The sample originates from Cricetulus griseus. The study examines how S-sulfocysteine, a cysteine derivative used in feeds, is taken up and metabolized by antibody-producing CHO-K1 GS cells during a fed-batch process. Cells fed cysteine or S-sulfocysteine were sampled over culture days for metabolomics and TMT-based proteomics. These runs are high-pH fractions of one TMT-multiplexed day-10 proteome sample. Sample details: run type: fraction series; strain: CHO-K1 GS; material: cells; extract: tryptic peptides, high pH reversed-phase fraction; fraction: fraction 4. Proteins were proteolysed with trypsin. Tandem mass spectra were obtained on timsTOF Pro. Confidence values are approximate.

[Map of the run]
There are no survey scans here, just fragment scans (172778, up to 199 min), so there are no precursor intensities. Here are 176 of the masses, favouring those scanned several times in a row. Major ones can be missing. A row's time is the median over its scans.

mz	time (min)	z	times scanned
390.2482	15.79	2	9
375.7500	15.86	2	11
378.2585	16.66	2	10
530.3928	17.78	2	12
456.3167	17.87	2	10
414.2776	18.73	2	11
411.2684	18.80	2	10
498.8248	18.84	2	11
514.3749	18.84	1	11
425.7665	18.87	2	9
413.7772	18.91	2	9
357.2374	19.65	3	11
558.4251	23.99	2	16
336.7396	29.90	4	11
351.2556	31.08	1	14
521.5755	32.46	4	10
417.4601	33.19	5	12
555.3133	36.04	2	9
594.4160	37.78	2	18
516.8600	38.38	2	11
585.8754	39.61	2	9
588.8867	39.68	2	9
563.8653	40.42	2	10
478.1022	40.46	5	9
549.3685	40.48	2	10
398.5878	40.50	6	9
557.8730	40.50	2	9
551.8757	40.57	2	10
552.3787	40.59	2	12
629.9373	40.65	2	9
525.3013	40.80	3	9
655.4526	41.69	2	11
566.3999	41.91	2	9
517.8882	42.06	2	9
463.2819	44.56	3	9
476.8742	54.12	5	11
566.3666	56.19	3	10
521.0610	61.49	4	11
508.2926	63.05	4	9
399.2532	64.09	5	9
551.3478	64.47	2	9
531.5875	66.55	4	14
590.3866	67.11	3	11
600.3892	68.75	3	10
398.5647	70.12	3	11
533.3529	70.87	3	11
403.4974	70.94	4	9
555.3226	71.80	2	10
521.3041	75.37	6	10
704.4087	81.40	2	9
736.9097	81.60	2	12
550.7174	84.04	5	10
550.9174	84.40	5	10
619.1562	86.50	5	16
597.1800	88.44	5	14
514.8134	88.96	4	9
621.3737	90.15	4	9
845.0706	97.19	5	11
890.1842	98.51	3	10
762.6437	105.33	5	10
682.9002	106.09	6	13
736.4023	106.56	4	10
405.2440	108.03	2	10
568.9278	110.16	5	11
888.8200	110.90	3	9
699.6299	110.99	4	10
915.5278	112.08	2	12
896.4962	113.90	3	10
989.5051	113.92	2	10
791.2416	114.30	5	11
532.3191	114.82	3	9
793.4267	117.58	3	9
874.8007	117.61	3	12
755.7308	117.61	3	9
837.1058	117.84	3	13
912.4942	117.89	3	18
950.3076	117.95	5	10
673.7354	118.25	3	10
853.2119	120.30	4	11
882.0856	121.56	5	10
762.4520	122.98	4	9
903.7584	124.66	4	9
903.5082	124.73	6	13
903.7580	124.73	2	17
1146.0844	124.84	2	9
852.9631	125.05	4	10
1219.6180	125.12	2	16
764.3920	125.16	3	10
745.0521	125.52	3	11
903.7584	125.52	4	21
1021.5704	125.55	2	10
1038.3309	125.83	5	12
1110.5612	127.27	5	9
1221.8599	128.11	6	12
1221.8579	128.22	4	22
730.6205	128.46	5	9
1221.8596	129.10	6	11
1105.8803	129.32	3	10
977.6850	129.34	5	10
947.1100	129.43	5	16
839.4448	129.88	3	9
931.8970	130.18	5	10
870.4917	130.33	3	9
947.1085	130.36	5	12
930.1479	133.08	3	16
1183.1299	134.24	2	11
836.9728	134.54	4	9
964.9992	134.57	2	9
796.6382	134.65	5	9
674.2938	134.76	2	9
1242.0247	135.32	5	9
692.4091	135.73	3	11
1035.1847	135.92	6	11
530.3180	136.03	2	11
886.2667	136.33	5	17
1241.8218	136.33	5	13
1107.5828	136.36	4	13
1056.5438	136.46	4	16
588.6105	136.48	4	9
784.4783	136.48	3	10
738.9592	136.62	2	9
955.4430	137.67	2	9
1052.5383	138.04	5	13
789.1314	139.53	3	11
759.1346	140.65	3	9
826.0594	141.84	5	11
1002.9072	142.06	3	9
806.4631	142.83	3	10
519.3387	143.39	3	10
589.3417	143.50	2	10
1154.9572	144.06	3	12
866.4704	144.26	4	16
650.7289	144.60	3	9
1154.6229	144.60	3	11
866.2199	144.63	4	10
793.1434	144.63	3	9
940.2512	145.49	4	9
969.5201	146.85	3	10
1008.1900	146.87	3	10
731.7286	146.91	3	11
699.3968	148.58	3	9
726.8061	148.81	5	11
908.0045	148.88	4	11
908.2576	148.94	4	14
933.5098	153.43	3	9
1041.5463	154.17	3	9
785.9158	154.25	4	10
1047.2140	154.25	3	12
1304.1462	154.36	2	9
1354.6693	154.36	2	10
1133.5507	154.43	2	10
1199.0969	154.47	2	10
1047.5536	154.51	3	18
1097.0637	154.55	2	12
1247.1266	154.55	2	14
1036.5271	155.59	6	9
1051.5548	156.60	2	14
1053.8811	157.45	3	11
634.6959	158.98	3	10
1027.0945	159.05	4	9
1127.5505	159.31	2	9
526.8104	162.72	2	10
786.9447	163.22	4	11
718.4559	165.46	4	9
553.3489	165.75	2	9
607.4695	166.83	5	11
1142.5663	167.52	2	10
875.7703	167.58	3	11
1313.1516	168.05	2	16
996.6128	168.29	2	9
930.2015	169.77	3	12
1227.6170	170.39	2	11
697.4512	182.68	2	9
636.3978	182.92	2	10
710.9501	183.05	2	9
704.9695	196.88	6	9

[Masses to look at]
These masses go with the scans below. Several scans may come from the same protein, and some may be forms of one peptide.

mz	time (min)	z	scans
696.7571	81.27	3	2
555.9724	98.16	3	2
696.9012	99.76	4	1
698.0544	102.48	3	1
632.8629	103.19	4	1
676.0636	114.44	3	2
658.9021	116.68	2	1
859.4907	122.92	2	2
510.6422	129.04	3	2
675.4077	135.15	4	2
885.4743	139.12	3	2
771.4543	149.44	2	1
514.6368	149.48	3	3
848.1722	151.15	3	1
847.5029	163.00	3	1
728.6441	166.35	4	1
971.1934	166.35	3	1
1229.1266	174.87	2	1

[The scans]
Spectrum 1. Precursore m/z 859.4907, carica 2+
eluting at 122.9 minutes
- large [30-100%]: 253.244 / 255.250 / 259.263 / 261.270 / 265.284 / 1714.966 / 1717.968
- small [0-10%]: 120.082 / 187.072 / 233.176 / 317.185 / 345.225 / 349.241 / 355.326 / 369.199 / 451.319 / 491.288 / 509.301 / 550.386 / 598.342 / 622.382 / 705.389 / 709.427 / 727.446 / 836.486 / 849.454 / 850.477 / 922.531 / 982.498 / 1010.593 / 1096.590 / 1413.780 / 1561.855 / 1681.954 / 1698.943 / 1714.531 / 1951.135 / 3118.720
Marked peaks: y1 451.32; y2 550.39; y5 922.53; y7 1096.59; b2 509.30; b3 622.38; b4 709.43; b7 982.50; b2-H2O 491.29; precursor-H2O++ 850.48; precursor 1717.97; imm(F) 120.08
Proposed sequence: [+304.2071]-GFLSSGEWVK[+304.2071]
ID confidence: 90%
Could also be: none

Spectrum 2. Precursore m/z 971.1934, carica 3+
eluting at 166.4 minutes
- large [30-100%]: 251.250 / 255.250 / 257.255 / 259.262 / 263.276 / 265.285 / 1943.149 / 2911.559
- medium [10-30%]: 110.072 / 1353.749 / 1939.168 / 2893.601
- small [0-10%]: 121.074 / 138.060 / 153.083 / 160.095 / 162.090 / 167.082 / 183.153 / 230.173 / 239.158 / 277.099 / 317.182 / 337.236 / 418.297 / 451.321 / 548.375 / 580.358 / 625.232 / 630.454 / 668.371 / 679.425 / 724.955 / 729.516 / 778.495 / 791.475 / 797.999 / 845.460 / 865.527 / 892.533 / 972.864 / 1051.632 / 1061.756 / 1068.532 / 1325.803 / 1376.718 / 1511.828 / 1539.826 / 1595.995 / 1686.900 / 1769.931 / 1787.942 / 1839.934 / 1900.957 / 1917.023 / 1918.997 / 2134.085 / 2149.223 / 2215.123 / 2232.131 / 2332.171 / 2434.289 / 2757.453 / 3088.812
Marked peaks: y1 451.32; y2 580.36; y3 679.43; y4 778.50; y5 865.53; y13 1839.93; b1 418.30; b3 630.45; b4 729.52; b10 1353.75; b11 1539.83; b12 1686.90; b13 1787.94; b14 1919.00; b16 2134.09; b18 2332.17; b10-H2O++ 668.37; b13-H2O 1769.93; b14-H2O 1900.96; b17-H2O 2215.12; a11 1511.83; precursor 2911.56; imm(H) 110.07
Proposed sequence: [+304.2071]-LLVVPMDGSHWFTMQSVVEK[+304.2071]
ID confidence: 99%
Could also be: none

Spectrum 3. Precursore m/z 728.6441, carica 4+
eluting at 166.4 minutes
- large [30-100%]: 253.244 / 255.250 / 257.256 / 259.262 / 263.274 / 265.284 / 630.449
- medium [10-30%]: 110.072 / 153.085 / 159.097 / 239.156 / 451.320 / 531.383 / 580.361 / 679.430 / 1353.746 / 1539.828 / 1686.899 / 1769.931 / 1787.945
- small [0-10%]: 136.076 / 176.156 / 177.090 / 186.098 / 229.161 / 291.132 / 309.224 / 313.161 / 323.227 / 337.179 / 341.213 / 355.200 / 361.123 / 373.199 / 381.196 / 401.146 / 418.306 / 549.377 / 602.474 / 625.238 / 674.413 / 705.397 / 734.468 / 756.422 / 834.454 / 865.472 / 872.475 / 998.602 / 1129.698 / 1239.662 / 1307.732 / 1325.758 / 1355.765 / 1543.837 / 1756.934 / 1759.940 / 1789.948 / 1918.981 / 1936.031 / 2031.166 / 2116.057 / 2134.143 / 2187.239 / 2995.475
Same neutral mass as scan 2, at another charge and at about the same time. The peaks in common include that scan's b10, b11, b12, b13, b14, y1, y2 and y3.
Marked peaks: y1 451.32; y2 580.36; y3 679.43; b2 531.38; b3 630.45; b10 1353.75; b11 1539.83; b12 1686.90; b13 1787.95; b14 1918.98; b13-H2O 1769.93; b16-H2O 2116.06; a10 1325.76; a13 1759.94; int(PMDG) 401.15; int(PMDGSH) 625.24; imm(H) 110.07
Proposed sequence: [+304.2071]-LLVVPMDGSHWFTMQSVVEK[+304.2071]
ID confidence: 99%
Could also be: none

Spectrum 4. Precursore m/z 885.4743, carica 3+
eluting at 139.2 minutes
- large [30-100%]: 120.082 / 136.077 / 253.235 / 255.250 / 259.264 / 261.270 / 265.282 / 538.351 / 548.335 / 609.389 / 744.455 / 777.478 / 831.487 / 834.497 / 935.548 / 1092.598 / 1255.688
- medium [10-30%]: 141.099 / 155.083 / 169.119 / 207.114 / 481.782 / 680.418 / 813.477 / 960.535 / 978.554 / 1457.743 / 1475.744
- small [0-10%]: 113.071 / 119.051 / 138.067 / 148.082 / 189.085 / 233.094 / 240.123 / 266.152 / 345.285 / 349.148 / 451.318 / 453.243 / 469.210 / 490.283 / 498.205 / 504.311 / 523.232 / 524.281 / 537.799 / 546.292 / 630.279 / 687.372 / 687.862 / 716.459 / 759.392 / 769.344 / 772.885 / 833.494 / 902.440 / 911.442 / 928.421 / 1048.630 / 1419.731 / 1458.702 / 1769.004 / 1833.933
Marked peaks: y1 451.32; y2 538.35; y3 609.39; y4 680.42; y5 777.48; y6 834.50; y7 935.55; y8 1048.63; b3 548.34; b5 744.46; b6 831.49; b7 978.55; b8 1092.60; b11 1475.74; b6-H2O 813.48; b11-H2O 1457.74; a5 716.46; int(GP) 155.08; int(SFN) 349.15; imm(F) 120.08; imm(Y) 136.08
Proposed sequence: [+304.2071]-ATAPVSFNYYGMITGPAASK[+304.2071]
ID confidence: 99%
Could also be: none

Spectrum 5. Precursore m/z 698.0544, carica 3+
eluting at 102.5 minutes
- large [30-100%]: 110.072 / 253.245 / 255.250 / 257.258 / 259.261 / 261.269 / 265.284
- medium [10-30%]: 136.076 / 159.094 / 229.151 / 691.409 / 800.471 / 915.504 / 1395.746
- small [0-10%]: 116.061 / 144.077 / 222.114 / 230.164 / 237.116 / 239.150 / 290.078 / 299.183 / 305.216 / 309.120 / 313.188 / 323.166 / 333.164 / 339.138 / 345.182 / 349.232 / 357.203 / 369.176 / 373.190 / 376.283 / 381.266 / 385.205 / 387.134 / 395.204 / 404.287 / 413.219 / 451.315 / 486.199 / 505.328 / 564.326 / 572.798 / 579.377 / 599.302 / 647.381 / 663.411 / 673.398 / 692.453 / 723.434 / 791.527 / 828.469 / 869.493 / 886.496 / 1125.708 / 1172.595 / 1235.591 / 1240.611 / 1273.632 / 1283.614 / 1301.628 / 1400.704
Marked peaks: y1 451.32; y2 579.38; y3 692.45; y4 791.53; b1 404.29; b2 505.33; b3 691.41; b4 828.47; b5 915.50; b7 1172.60; b8 1301.63; b9 1400.70; b3-H2O 673.40; b8-H2O 1283.61; a1 376.28; a3 663.41; a4 800.47; a8 1273.63; imm(H) 110.07; imm(W) 159.09; intact tag 305.22
Proposed sequence: [+304.2071]-VTWHSPC[+57.0215]EVLQK[+304.2071]
ID confidence: 99%
Could also be: none

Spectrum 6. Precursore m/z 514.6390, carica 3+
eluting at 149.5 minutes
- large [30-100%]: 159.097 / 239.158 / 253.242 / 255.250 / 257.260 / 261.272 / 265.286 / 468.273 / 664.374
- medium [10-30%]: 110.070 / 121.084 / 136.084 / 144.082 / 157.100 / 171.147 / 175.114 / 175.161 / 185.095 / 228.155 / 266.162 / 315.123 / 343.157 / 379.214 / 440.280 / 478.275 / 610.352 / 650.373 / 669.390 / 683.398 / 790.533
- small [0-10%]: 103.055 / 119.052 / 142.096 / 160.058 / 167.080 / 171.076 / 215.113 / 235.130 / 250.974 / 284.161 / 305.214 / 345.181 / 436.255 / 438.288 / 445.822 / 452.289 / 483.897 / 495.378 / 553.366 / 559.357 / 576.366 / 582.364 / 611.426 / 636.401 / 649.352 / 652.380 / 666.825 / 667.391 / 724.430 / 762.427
Marked peaks: y3 379.21; y4 478.28; y6 664.37; b1 468.27; y2-NH3 215.11; b3-H2O 650.37; a1 440.28; a2 553.37; intact tag 305.21
Proposed sequence: [+304.2071]-YLSLPSVVFGR
ID confidence: 90%
Could also be: none

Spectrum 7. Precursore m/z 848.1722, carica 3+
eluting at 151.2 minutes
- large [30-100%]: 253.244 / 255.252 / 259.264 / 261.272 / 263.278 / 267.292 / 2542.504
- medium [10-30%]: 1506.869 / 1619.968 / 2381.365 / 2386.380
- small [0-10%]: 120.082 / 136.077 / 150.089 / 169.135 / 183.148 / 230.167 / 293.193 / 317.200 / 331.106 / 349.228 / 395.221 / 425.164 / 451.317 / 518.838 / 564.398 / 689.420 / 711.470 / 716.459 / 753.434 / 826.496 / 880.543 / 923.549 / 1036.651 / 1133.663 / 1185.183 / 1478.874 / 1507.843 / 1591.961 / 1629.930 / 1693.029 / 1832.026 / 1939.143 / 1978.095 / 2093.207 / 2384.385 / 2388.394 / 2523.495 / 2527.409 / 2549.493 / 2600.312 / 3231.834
Marked peaks: y1 451.32; y2 564.40; y3 711.47; y4 826.50; y5 923.55; y11 1939.14; b4 1036.65; b4++ 518.84; b7++ 689.42; b8 1506.87; b9 1619.97; b11 1832.03; a8 1478.87; a9 1591.96; precursor 2542.50; imm(F) 120.08
Proposed sequence: [+304.2071]-GIEK[+304.2071]PPFELPDFIK[+304.2071]
ID confidence: 90%
Could also be: none

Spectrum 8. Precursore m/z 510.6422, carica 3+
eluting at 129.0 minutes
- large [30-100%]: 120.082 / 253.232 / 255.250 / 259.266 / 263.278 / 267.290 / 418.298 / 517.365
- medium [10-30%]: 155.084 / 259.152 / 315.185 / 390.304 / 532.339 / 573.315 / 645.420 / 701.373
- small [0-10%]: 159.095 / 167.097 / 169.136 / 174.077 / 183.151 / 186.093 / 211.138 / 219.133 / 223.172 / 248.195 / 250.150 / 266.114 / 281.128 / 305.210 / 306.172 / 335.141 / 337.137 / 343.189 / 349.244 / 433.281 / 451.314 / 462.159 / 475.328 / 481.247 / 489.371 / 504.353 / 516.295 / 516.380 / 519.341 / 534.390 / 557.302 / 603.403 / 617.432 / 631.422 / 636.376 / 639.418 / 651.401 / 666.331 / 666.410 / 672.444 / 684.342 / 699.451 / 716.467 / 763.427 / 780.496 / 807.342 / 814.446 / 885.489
Marked peaks: y4 516.30; y5 573.32; y6 701.37; y7 814.45; y8 885.49; b1 418.30; b2 517.37; b3 645.42; b4 716.47; y6-NH3 684.34; a1 390.30; a2 489.37; a3 617.43
Proposed sequence: [+304.2071]-LVQALQGPLMR
ID confidence: 99%
Could also be: none

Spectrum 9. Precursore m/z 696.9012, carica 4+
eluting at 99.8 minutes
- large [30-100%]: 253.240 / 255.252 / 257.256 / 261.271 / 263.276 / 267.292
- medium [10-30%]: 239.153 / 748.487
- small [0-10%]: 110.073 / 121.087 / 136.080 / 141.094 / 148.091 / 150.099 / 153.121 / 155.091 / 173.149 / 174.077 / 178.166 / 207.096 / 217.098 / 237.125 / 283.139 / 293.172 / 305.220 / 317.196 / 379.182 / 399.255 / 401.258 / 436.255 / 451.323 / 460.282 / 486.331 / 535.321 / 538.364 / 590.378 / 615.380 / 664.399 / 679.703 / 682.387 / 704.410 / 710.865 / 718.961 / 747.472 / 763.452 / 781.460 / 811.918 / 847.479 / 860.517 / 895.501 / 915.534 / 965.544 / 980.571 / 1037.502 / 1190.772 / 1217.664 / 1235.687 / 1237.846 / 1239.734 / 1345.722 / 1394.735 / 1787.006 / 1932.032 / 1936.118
Marked peaks: y1 451.32; y4 748.49; b1 436.26; b2 535.32; b3 682.39; b4 781.46; b6 895.50; b13+++ 679.70; y12-NH3++ 965.54; b4-H2O 763.45; imm(H) 110.07
Proposed sequence: [+304.2071]-MVFVGGINC[+57.0215]HQGK[+304.2071]PISK[+304.2071]
ID confidence: 85%
Could also be: something unlisted 15%

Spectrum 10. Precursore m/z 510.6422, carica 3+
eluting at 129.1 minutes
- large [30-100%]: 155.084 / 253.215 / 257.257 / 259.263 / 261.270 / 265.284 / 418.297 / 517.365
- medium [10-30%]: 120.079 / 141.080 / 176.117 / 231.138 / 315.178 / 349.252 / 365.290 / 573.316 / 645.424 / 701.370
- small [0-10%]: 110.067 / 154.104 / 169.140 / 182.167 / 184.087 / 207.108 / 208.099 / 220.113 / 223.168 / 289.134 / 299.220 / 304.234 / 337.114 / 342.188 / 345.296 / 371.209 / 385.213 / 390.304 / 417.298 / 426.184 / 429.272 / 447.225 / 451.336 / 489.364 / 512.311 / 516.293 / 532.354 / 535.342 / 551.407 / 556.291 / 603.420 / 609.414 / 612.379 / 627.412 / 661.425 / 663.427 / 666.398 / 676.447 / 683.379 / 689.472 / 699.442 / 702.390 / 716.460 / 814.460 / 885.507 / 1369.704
Same precursor as scan 8 and at about the same time. Recurring here: that scan's b1, b2, b3, b4, y4, y5, y6 and y7.
Marked peaks: y4 516.29; y5 573.32; y6 701.37; y7 814.46; b1 418.30; b2 517.37; b3 645.42; b4 716.46; y2-NH3 289.13; y5-NH3 556.29; b3-H2O 627.41; a1 390.30
Proposed sequence: [+304.2071]-LVQALQGPLMR
ID confidence: 99%
Could also be: none

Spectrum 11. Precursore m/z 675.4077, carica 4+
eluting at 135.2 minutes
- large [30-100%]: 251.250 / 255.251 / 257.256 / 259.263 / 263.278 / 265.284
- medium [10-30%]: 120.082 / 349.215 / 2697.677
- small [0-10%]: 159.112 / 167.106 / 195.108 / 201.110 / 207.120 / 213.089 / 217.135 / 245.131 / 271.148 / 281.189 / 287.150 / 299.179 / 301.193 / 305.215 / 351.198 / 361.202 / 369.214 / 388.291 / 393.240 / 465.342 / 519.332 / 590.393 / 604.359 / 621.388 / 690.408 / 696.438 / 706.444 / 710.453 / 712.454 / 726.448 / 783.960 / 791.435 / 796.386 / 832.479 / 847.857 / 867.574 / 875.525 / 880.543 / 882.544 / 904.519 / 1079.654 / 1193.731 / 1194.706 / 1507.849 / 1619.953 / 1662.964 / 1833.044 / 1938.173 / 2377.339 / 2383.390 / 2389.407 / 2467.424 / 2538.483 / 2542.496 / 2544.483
Compared with scan 7, this peptide measures about 156.11 Da heavier. Shared peaks include scan 7's b9. Moved by the same mass: scan 7's y3 to 867.57 (y4 here), y5 to 1079.65 (y6 here).
Marked peaks: y4 867.57; y6 1079.65; y11 1662.96; b3 604.36; b9 1619.95; y2-NH3 590.39; imm(F) 120.08; intact tag 305.22
Proposed sequence: [+304.2071]-GIEK[+304.2071]PPFELPDFIK[+304.2071]R
ID confidence: 90%
Could also be: none

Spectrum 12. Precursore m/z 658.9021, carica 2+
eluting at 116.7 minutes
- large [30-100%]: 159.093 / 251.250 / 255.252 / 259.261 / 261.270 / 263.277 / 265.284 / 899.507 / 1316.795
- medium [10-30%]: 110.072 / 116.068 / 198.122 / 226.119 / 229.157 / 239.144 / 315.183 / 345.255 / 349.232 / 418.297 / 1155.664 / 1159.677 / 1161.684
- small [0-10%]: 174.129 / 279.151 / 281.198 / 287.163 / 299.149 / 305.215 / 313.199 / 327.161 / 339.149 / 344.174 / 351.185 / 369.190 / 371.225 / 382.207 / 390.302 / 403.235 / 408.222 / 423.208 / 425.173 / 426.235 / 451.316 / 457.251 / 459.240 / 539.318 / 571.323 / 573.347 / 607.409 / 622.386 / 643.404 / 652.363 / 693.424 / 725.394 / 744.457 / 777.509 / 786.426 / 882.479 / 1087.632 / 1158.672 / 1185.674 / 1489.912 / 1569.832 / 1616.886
Marked peaks: y4 573.35; y7 899.51; b1 418.30; b3 643.40; b4 744.46; y2-NH3 344.17; y3-NH3 457.25; y7-NH3 882.48; a1 390.30; precursor 1316.80; imm(W) 159.09; intact tag 305.22
Proposed sequence: [+304.2071]-IPQTVLWR
ID confidence: 90%
Could also be: none

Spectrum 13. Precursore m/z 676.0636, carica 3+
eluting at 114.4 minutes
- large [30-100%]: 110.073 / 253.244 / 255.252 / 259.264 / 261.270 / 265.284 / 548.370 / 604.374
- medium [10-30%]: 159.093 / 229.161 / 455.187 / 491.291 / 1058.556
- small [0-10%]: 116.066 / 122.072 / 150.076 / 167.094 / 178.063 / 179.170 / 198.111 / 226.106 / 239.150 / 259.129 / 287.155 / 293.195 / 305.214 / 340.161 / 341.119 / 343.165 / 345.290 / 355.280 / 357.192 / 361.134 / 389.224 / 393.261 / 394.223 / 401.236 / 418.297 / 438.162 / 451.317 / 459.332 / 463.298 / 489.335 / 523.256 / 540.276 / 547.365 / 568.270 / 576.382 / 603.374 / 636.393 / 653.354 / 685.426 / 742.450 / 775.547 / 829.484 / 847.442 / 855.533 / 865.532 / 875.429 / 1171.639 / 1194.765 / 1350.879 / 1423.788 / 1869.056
Marked peaks: y1 451.32; y2 548.37; y3 685.43; y4 742.45; y5 855.53; b1 491.29; b2 604.37; b4 829.48; b6 1058.56; b7 1171.64; a1 463.30; a2 576.38; int(PQN) 340.16; int(PQND) 455.19; int(PQNDL) 568.27; imm(H) 110.07; imm(W) 159.09; intact tag 305.21
Proposed sequence: [+304.2071]-WLPQNDLLGHPK[+304.2071]
ID confidence: 95%
Could also be: none

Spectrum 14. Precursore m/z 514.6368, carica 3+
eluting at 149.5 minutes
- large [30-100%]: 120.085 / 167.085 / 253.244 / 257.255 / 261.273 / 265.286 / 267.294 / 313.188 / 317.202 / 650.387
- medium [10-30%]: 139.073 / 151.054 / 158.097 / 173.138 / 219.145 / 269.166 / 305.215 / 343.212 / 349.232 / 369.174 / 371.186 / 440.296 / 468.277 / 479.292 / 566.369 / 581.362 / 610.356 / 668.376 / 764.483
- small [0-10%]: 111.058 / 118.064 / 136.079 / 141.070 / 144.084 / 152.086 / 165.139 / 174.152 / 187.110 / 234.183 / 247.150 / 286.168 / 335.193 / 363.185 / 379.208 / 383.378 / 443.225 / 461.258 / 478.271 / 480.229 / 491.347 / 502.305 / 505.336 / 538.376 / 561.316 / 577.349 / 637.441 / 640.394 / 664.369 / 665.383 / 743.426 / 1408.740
The same precursor as scan 6 and at about the same time. Shared peaks include scan 6's b1, y3, y4 and y6.
Marked peaks: y3 379.21; y4 478.27; y5 577.35; y6 664.37; b1 468.28; b2 581.36; y4-NH3 461.26; y7-H2O 743.43; b3-H2O 650.39; a3 640.39; intact tag 305.22
Proposed sequence: [+304.2071]-YLSLPSVVFGR
ID confidence: 90%
Could also be: none

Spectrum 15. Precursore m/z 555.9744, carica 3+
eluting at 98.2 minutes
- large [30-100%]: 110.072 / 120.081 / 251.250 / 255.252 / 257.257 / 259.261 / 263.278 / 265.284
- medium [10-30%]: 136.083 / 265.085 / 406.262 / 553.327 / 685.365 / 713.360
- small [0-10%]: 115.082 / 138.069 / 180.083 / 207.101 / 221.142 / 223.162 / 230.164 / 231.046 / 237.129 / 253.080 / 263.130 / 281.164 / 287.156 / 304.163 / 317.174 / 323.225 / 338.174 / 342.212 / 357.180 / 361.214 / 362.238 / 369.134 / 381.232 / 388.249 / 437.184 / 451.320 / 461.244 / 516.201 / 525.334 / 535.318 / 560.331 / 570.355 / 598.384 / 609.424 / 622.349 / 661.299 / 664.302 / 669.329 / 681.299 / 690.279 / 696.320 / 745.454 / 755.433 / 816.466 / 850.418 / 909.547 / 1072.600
Marked peaks: y1 451.32; y2 598.38; y3 745.45; b1 406.26; b2 553.33; b3 713.36; b4 850.42; b2-H2O 535.32; a2 525.33; a3 685.37; int(C[+57.0215]HA) 369.13; int(FC[+57.0215]HA) 516.20; imm(H) 110.07; imm(F) 120.08
Proposed sequence: [+304.2071]-TFC[+57.0215]HAFFK[+304.2071]
ID confidence: 99%
Could also be: none

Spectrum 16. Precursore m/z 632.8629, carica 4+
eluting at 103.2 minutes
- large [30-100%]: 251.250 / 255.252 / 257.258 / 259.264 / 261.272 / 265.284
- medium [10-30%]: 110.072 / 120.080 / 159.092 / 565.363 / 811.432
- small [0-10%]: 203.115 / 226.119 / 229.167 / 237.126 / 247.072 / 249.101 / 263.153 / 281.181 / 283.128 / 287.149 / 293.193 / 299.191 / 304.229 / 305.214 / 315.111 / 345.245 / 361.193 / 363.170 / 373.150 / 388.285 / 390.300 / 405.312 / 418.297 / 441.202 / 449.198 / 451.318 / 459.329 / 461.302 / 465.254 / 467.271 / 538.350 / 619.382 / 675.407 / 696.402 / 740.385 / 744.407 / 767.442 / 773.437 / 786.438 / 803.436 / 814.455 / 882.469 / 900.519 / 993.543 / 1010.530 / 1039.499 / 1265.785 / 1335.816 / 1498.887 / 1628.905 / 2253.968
Marked peaks: y1 451.32; y2 538.35; y3 675.41; y5 900.52; b1 418.30; b2 565.36; b3 696.40; b4 811.43; b5 882.47; b6 1010.53; b8 1628.91; y4-NH3 786.44; a1 390.30; imm(H) 110.07; imm(F) 120.08; imm(W) 159.09; intact tag 305.21
Proposed sequence: [+304.2071]-IFMDAQWK[+304.2071]PQHSK[+304.2071]
ID confidence: 99%
Could also be: none

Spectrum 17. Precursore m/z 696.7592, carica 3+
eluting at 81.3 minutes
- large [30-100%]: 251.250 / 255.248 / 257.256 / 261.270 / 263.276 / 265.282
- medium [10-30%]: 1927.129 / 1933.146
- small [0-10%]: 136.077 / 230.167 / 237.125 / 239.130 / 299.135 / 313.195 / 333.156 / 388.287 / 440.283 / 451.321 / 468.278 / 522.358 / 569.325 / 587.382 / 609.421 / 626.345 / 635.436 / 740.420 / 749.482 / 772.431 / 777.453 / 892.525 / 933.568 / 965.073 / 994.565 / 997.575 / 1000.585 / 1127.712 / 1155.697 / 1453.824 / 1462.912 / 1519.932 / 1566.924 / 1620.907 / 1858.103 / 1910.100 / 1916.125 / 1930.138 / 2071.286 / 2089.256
Marked peaks: y1 451.32; y2 522.36; y3 635.44; y4 749.48; y6 933.57; y8 1462.91; y9 1519.93; b1 468.28; b2 569.33; b3 626.35; b5 1155.70; b8 1453.82; b9 1566.92; b10-NH3 1620.91; a1 440.28; imm(Y) 136.08
Proposed sequence: [+304.2071]-YTGPK[+304.2071]PSNLAK[+304.2071]
ID confidence: 90%
Could also be: none

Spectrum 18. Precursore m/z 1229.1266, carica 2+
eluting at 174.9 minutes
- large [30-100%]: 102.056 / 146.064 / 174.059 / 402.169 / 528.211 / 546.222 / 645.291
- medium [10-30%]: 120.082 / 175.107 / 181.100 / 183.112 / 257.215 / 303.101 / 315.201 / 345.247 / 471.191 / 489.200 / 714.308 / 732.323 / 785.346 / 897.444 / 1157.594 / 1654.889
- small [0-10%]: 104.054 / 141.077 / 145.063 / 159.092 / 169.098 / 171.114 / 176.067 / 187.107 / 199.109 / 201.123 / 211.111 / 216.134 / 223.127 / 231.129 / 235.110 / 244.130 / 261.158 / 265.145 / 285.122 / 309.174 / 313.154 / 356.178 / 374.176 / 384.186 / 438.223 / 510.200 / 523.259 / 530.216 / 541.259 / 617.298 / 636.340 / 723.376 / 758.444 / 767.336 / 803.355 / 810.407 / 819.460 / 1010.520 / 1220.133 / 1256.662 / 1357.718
Marked peaks: y4 523.26; y5 636.34; y6 723.38; y7 810.41; y8 897.44; y9 1010.52; y10 1157.59; y11 1256.66; y12 1357.72; y15 1654.89; b1 174.06; b2 303.10; b3 402.17; b4 489.20; b5 546.22; b6 645.29; b7 732.32; b8 803.36; b4-H2O 471.19; b5-H2O 528.21; b7-H2O 714.31; b8-H2O 785.35; a1 146.06; a3 374.18; a6 617.30; precursor-H2O++ 1220.13; int(AP) 169.10; int(PT-CO) 171.11; int(TV-H2O) 183.11; int(VS) 187.11; int(PT) 199.11; int(TV) 201.12; int(VSG) 244.13; int(FI) 261.16; imm(E) 102.06; imm(M) 104.05; imm(F) 120.08
Proposed sequence: [+42.0106]-MEVSGVSAPTVTVFISSSLNSFR
ID confidence: 99%
Could also be: none

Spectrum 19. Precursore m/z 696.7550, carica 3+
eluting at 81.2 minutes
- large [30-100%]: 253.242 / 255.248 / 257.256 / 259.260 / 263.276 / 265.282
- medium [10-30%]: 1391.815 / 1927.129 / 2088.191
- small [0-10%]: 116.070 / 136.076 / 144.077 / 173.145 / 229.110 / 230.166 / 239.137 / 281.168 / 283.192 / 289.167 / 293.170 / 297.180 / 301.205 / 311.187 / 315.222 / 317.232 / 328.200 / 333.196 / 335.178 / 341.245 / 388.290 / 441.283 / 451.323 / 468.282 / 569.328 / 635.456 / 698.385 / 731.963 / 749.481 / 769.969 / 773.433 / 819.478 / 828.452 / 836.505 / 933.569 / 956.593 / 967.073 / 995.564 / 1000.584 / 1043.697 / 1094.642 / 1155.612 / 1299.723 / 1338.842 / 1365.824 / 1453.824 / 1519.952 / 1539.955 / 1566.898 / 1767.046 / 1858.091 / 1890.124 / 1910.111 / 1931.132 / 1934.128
The same precursor as scan 17 and at about the same time. Shared peaks include that scan's b1, b2, b8, b9, y1, y4, y6 and y9.
Marked peaks: y1 451.32; y4 749.48; y5 836.51; y6 933.57; y8++ 731.96; y9 1519.95; b1 468.28; b2 569.33; b8 1453.82; b9 1566.90; b10++ 819.48; imm(Y) 136.08
Proposed sequence: [+304.2071]-YTGPK[+304.2071]PSNLAK[+304.2071]
ID confidence: 90%
Could also be: none

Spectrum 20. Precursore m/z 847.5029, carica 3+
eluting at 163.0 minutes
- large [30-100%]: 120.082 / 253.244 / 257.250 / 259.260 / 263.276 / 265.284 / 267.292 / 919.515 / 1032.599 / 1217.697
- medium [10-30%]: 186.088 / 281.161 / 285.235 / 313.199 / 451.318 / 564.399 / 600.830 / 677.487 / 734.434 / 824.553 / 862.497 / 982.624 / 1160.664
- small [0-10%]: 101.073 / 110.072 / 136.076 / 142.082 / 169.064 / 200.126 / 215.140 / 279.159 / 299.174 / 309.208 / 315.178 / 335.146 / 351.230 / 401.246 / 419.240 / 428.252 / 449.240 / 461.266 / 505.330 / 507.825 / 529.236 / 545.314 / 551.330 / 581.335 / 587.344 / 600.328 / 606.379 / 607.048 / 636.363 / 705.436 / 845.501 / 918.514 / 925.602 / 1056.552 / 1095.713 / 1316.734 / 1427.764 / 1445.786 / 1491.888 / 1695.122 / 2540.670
Marked peaks: y1 451.32; y2 564.40; y3 677.49; y4 824.55; y5 925.60; y6 982.62; y7 1095.71; b2 505.33; b3 606.38; b4 734.43; b5 862.50; b6 919.52; b7 1032.60; b8 1160.66; b9 1217.70; b10 1316.73; b11 1445.79; y11-NH3 1491.89; b11-H2O 1427.76; imm(F) 120.08
Proposed sequence: [+304.2071]-SLTQQGLQGVELGTFLIK[+304.2071]
ID confidence: 99%
Could also be: none

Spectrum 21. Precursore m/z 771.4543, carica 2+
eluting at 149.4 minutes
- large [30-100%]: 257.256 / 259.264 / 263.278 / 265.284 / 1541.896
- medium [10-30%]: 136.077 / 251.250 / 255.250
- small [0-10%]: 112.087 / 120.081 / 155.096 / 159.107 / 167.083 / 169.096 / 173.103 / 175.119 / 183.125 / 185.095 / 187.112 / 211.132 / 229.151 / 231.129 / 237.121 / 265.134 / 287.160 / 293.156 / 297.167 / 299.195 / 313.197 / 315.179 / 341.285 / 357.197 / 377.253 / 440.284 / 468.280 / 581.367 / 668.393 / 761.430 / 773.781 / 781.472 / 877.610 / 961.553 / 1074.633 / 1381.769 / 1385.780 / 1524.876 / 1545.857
Marked peaks: y1 175.12; y7 761.43; y9 961.55; y10 1074.63; b1 468.28; b2 581.37; b3 668.39; b4 781.47; a1 440.28; precursor 1541.90; imm(R-NH3) 112.09; imm(F) 120.08; imm(Y) 136.08
Proposed sequence: [+304.2071]-YLSLPSVVFGR
ID confidence: 90%
Could also be: none

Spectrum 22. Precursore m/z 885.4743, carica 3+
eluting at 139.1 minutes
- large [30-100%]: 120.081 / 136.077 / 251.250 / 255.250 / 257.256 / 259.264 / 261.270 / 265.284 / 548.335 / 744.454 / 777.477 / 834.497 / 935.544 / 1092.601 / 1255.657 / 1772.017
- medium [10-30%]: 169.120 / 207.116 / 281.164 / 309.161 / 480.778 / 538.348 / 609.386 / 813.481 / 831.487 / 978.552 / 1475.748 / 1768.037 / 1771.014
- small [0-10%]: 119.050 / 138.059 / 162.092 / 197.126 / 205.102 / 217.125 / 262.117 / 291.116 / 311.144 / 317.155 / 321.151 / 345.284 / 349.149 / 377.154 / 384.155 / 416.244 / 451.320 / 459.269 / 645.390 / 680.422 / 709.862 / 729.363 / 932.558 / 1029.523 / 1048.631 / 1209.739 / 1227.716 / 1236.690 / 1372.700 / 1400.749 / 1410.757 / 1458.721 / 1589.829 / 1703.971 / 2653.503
Same precursor as scan 4 and at about the same time. Shared peaks include that scan's y1, y2, y3, y4, y5, y6, y7 and y8.
Marked peaks: y1 451.32; y2 538.35; y3 609.39; y4 680.42; y5 777.48; y6 834.50; y7 935.54; y8 1048.63; y10 1236.69; b3 548.34; b4 645.39; b5 744.45; b6 831.49; b7 978.55; b8 1092.60; b9 1255.66; b11 1475.75; y7-H2O++ 459.27; b6-H2O 813.48; b11-NH3 1458.72; int(PV) 197.13; int(FN) 262.12; int(SFN) 349.15; int(YYG) 384.16; imm(F) 120.08; imm(Y) 136.08
Proposed sequence: [+304.2071]-ATAPVSFNYYGMITGPAASK[+304.2071]
ID confidence: 99%
Could also be: none

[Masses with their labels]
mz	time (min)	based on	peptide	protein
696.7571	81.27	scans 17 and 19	[+304.2071]-YTGPK[+304.2071]PSNLAK[+304.2071]	UDP-glucuronosyltransferase (G3IET7)
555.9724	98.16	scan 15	[+304.2071]-TFC[+57.0215]HAFFK[+304.2071]	UDP-glucuronosyltransferase (G3IET7)
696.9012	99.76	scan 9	[+304.2071]-MVFVGGINC[+57.0215]HQGK[+304.2071]PISK[+304.2071]	UDP-glucuronosyltransferase (G3IET7)
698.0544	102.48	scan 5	[+304.2071]-VTWHSPC[+57.0215]EVLQK[+304.2071]	Mlycd
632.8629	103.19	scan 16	[+304.2071]-IFMDAQWK[+304.2071]PQHSK[+304.2071]	UDP-glucuronosyltransferase (G3IET7)
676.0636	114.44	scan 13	[+304.2071]-WLPQNDLLGHPK[+304.2071]	UDP-glucuronosyltransferase (G3IET7)
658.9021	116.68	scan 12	[+304.2071]-IPQTVLWR	UDP-glucuronosyltransferase (G3IET7)
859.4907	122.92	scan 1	[+304.2071]-GFLSSGEWVK[+304.2071]	Mlycd
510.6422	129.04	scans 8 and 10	[+304.2071]-LVQALQGPLMR	Mlycd
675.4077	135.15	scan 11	[+304.2071]-GIEK[+304.2071]PPFELPDFIK[+304.2071]R	Splicing factor 3B subunit 2 (G3I2F2)
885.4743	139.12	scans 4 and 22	[+304.2071]-ATAPVSFNYYGMITGPAASK[+304.2071]	Brox
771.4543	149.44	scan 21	[+304.2071]-YLSLPSVVFGR	UDP-glucuronosyltransferase (G3IET7)
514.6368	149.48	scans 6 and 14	[+304.2071]-YLSLPSVVFGR	UDP-glucuronosyltransferase (G3IET7)
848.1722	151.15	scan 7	[+304.2071]-GIEK[+304.2071]PPFELPDFIK[+304.2071]	Splicing factor 3B subunit 2 (G3I2F2)
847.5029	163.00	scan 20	[+304.2071]-SLTQQGLQGVELGTFLIK[+304.2071]	Mlycd
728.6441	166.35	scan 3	[+304.2071]-LLVVPMDGSHWFTMQSVVEK[+304.2071]	UDP-glucuronosyltransferase (G3IET7)
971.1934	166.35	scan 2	[+304.2071]-LLVVPMDGSHWFTMQSVVEK[+304.2071]	UDP-glucuronosyltransferase (G3IET7)
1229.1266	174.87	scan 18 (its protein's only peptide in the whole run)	[+42.0106]-MEVSGVSAPTVTVFISSSLNSFR	Tbcb (rests on one peptide)

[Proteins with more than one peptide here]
- Scans 1, 5, 8, 10 and 20: 4 peptides of Malonyl-CoA decarboxylase, mitochondrial (Mlycd, A0A3L7HTW1). These scans cover residues 199-210, 291-308, 376-385 and 389-399 of its 492 residues.
- Scans 2, 3, 6, 9, 12, 13, 14, 15, 16, 17, 19 and 21: 8 peptides of UDP-glucuronosyltransferase (LOC100755423, G3IET7). These scans cover residues 28-47, 92-104, 165-175, 223-230, 274-290, 331-349 and 356-367 of its 535 residues.
- Scans 7 and 11: 2 peptides of Splicing factor 3B subunit 2 (I79_017595, G3I2F2). These scans cover residues 556-570 of its 935 residues.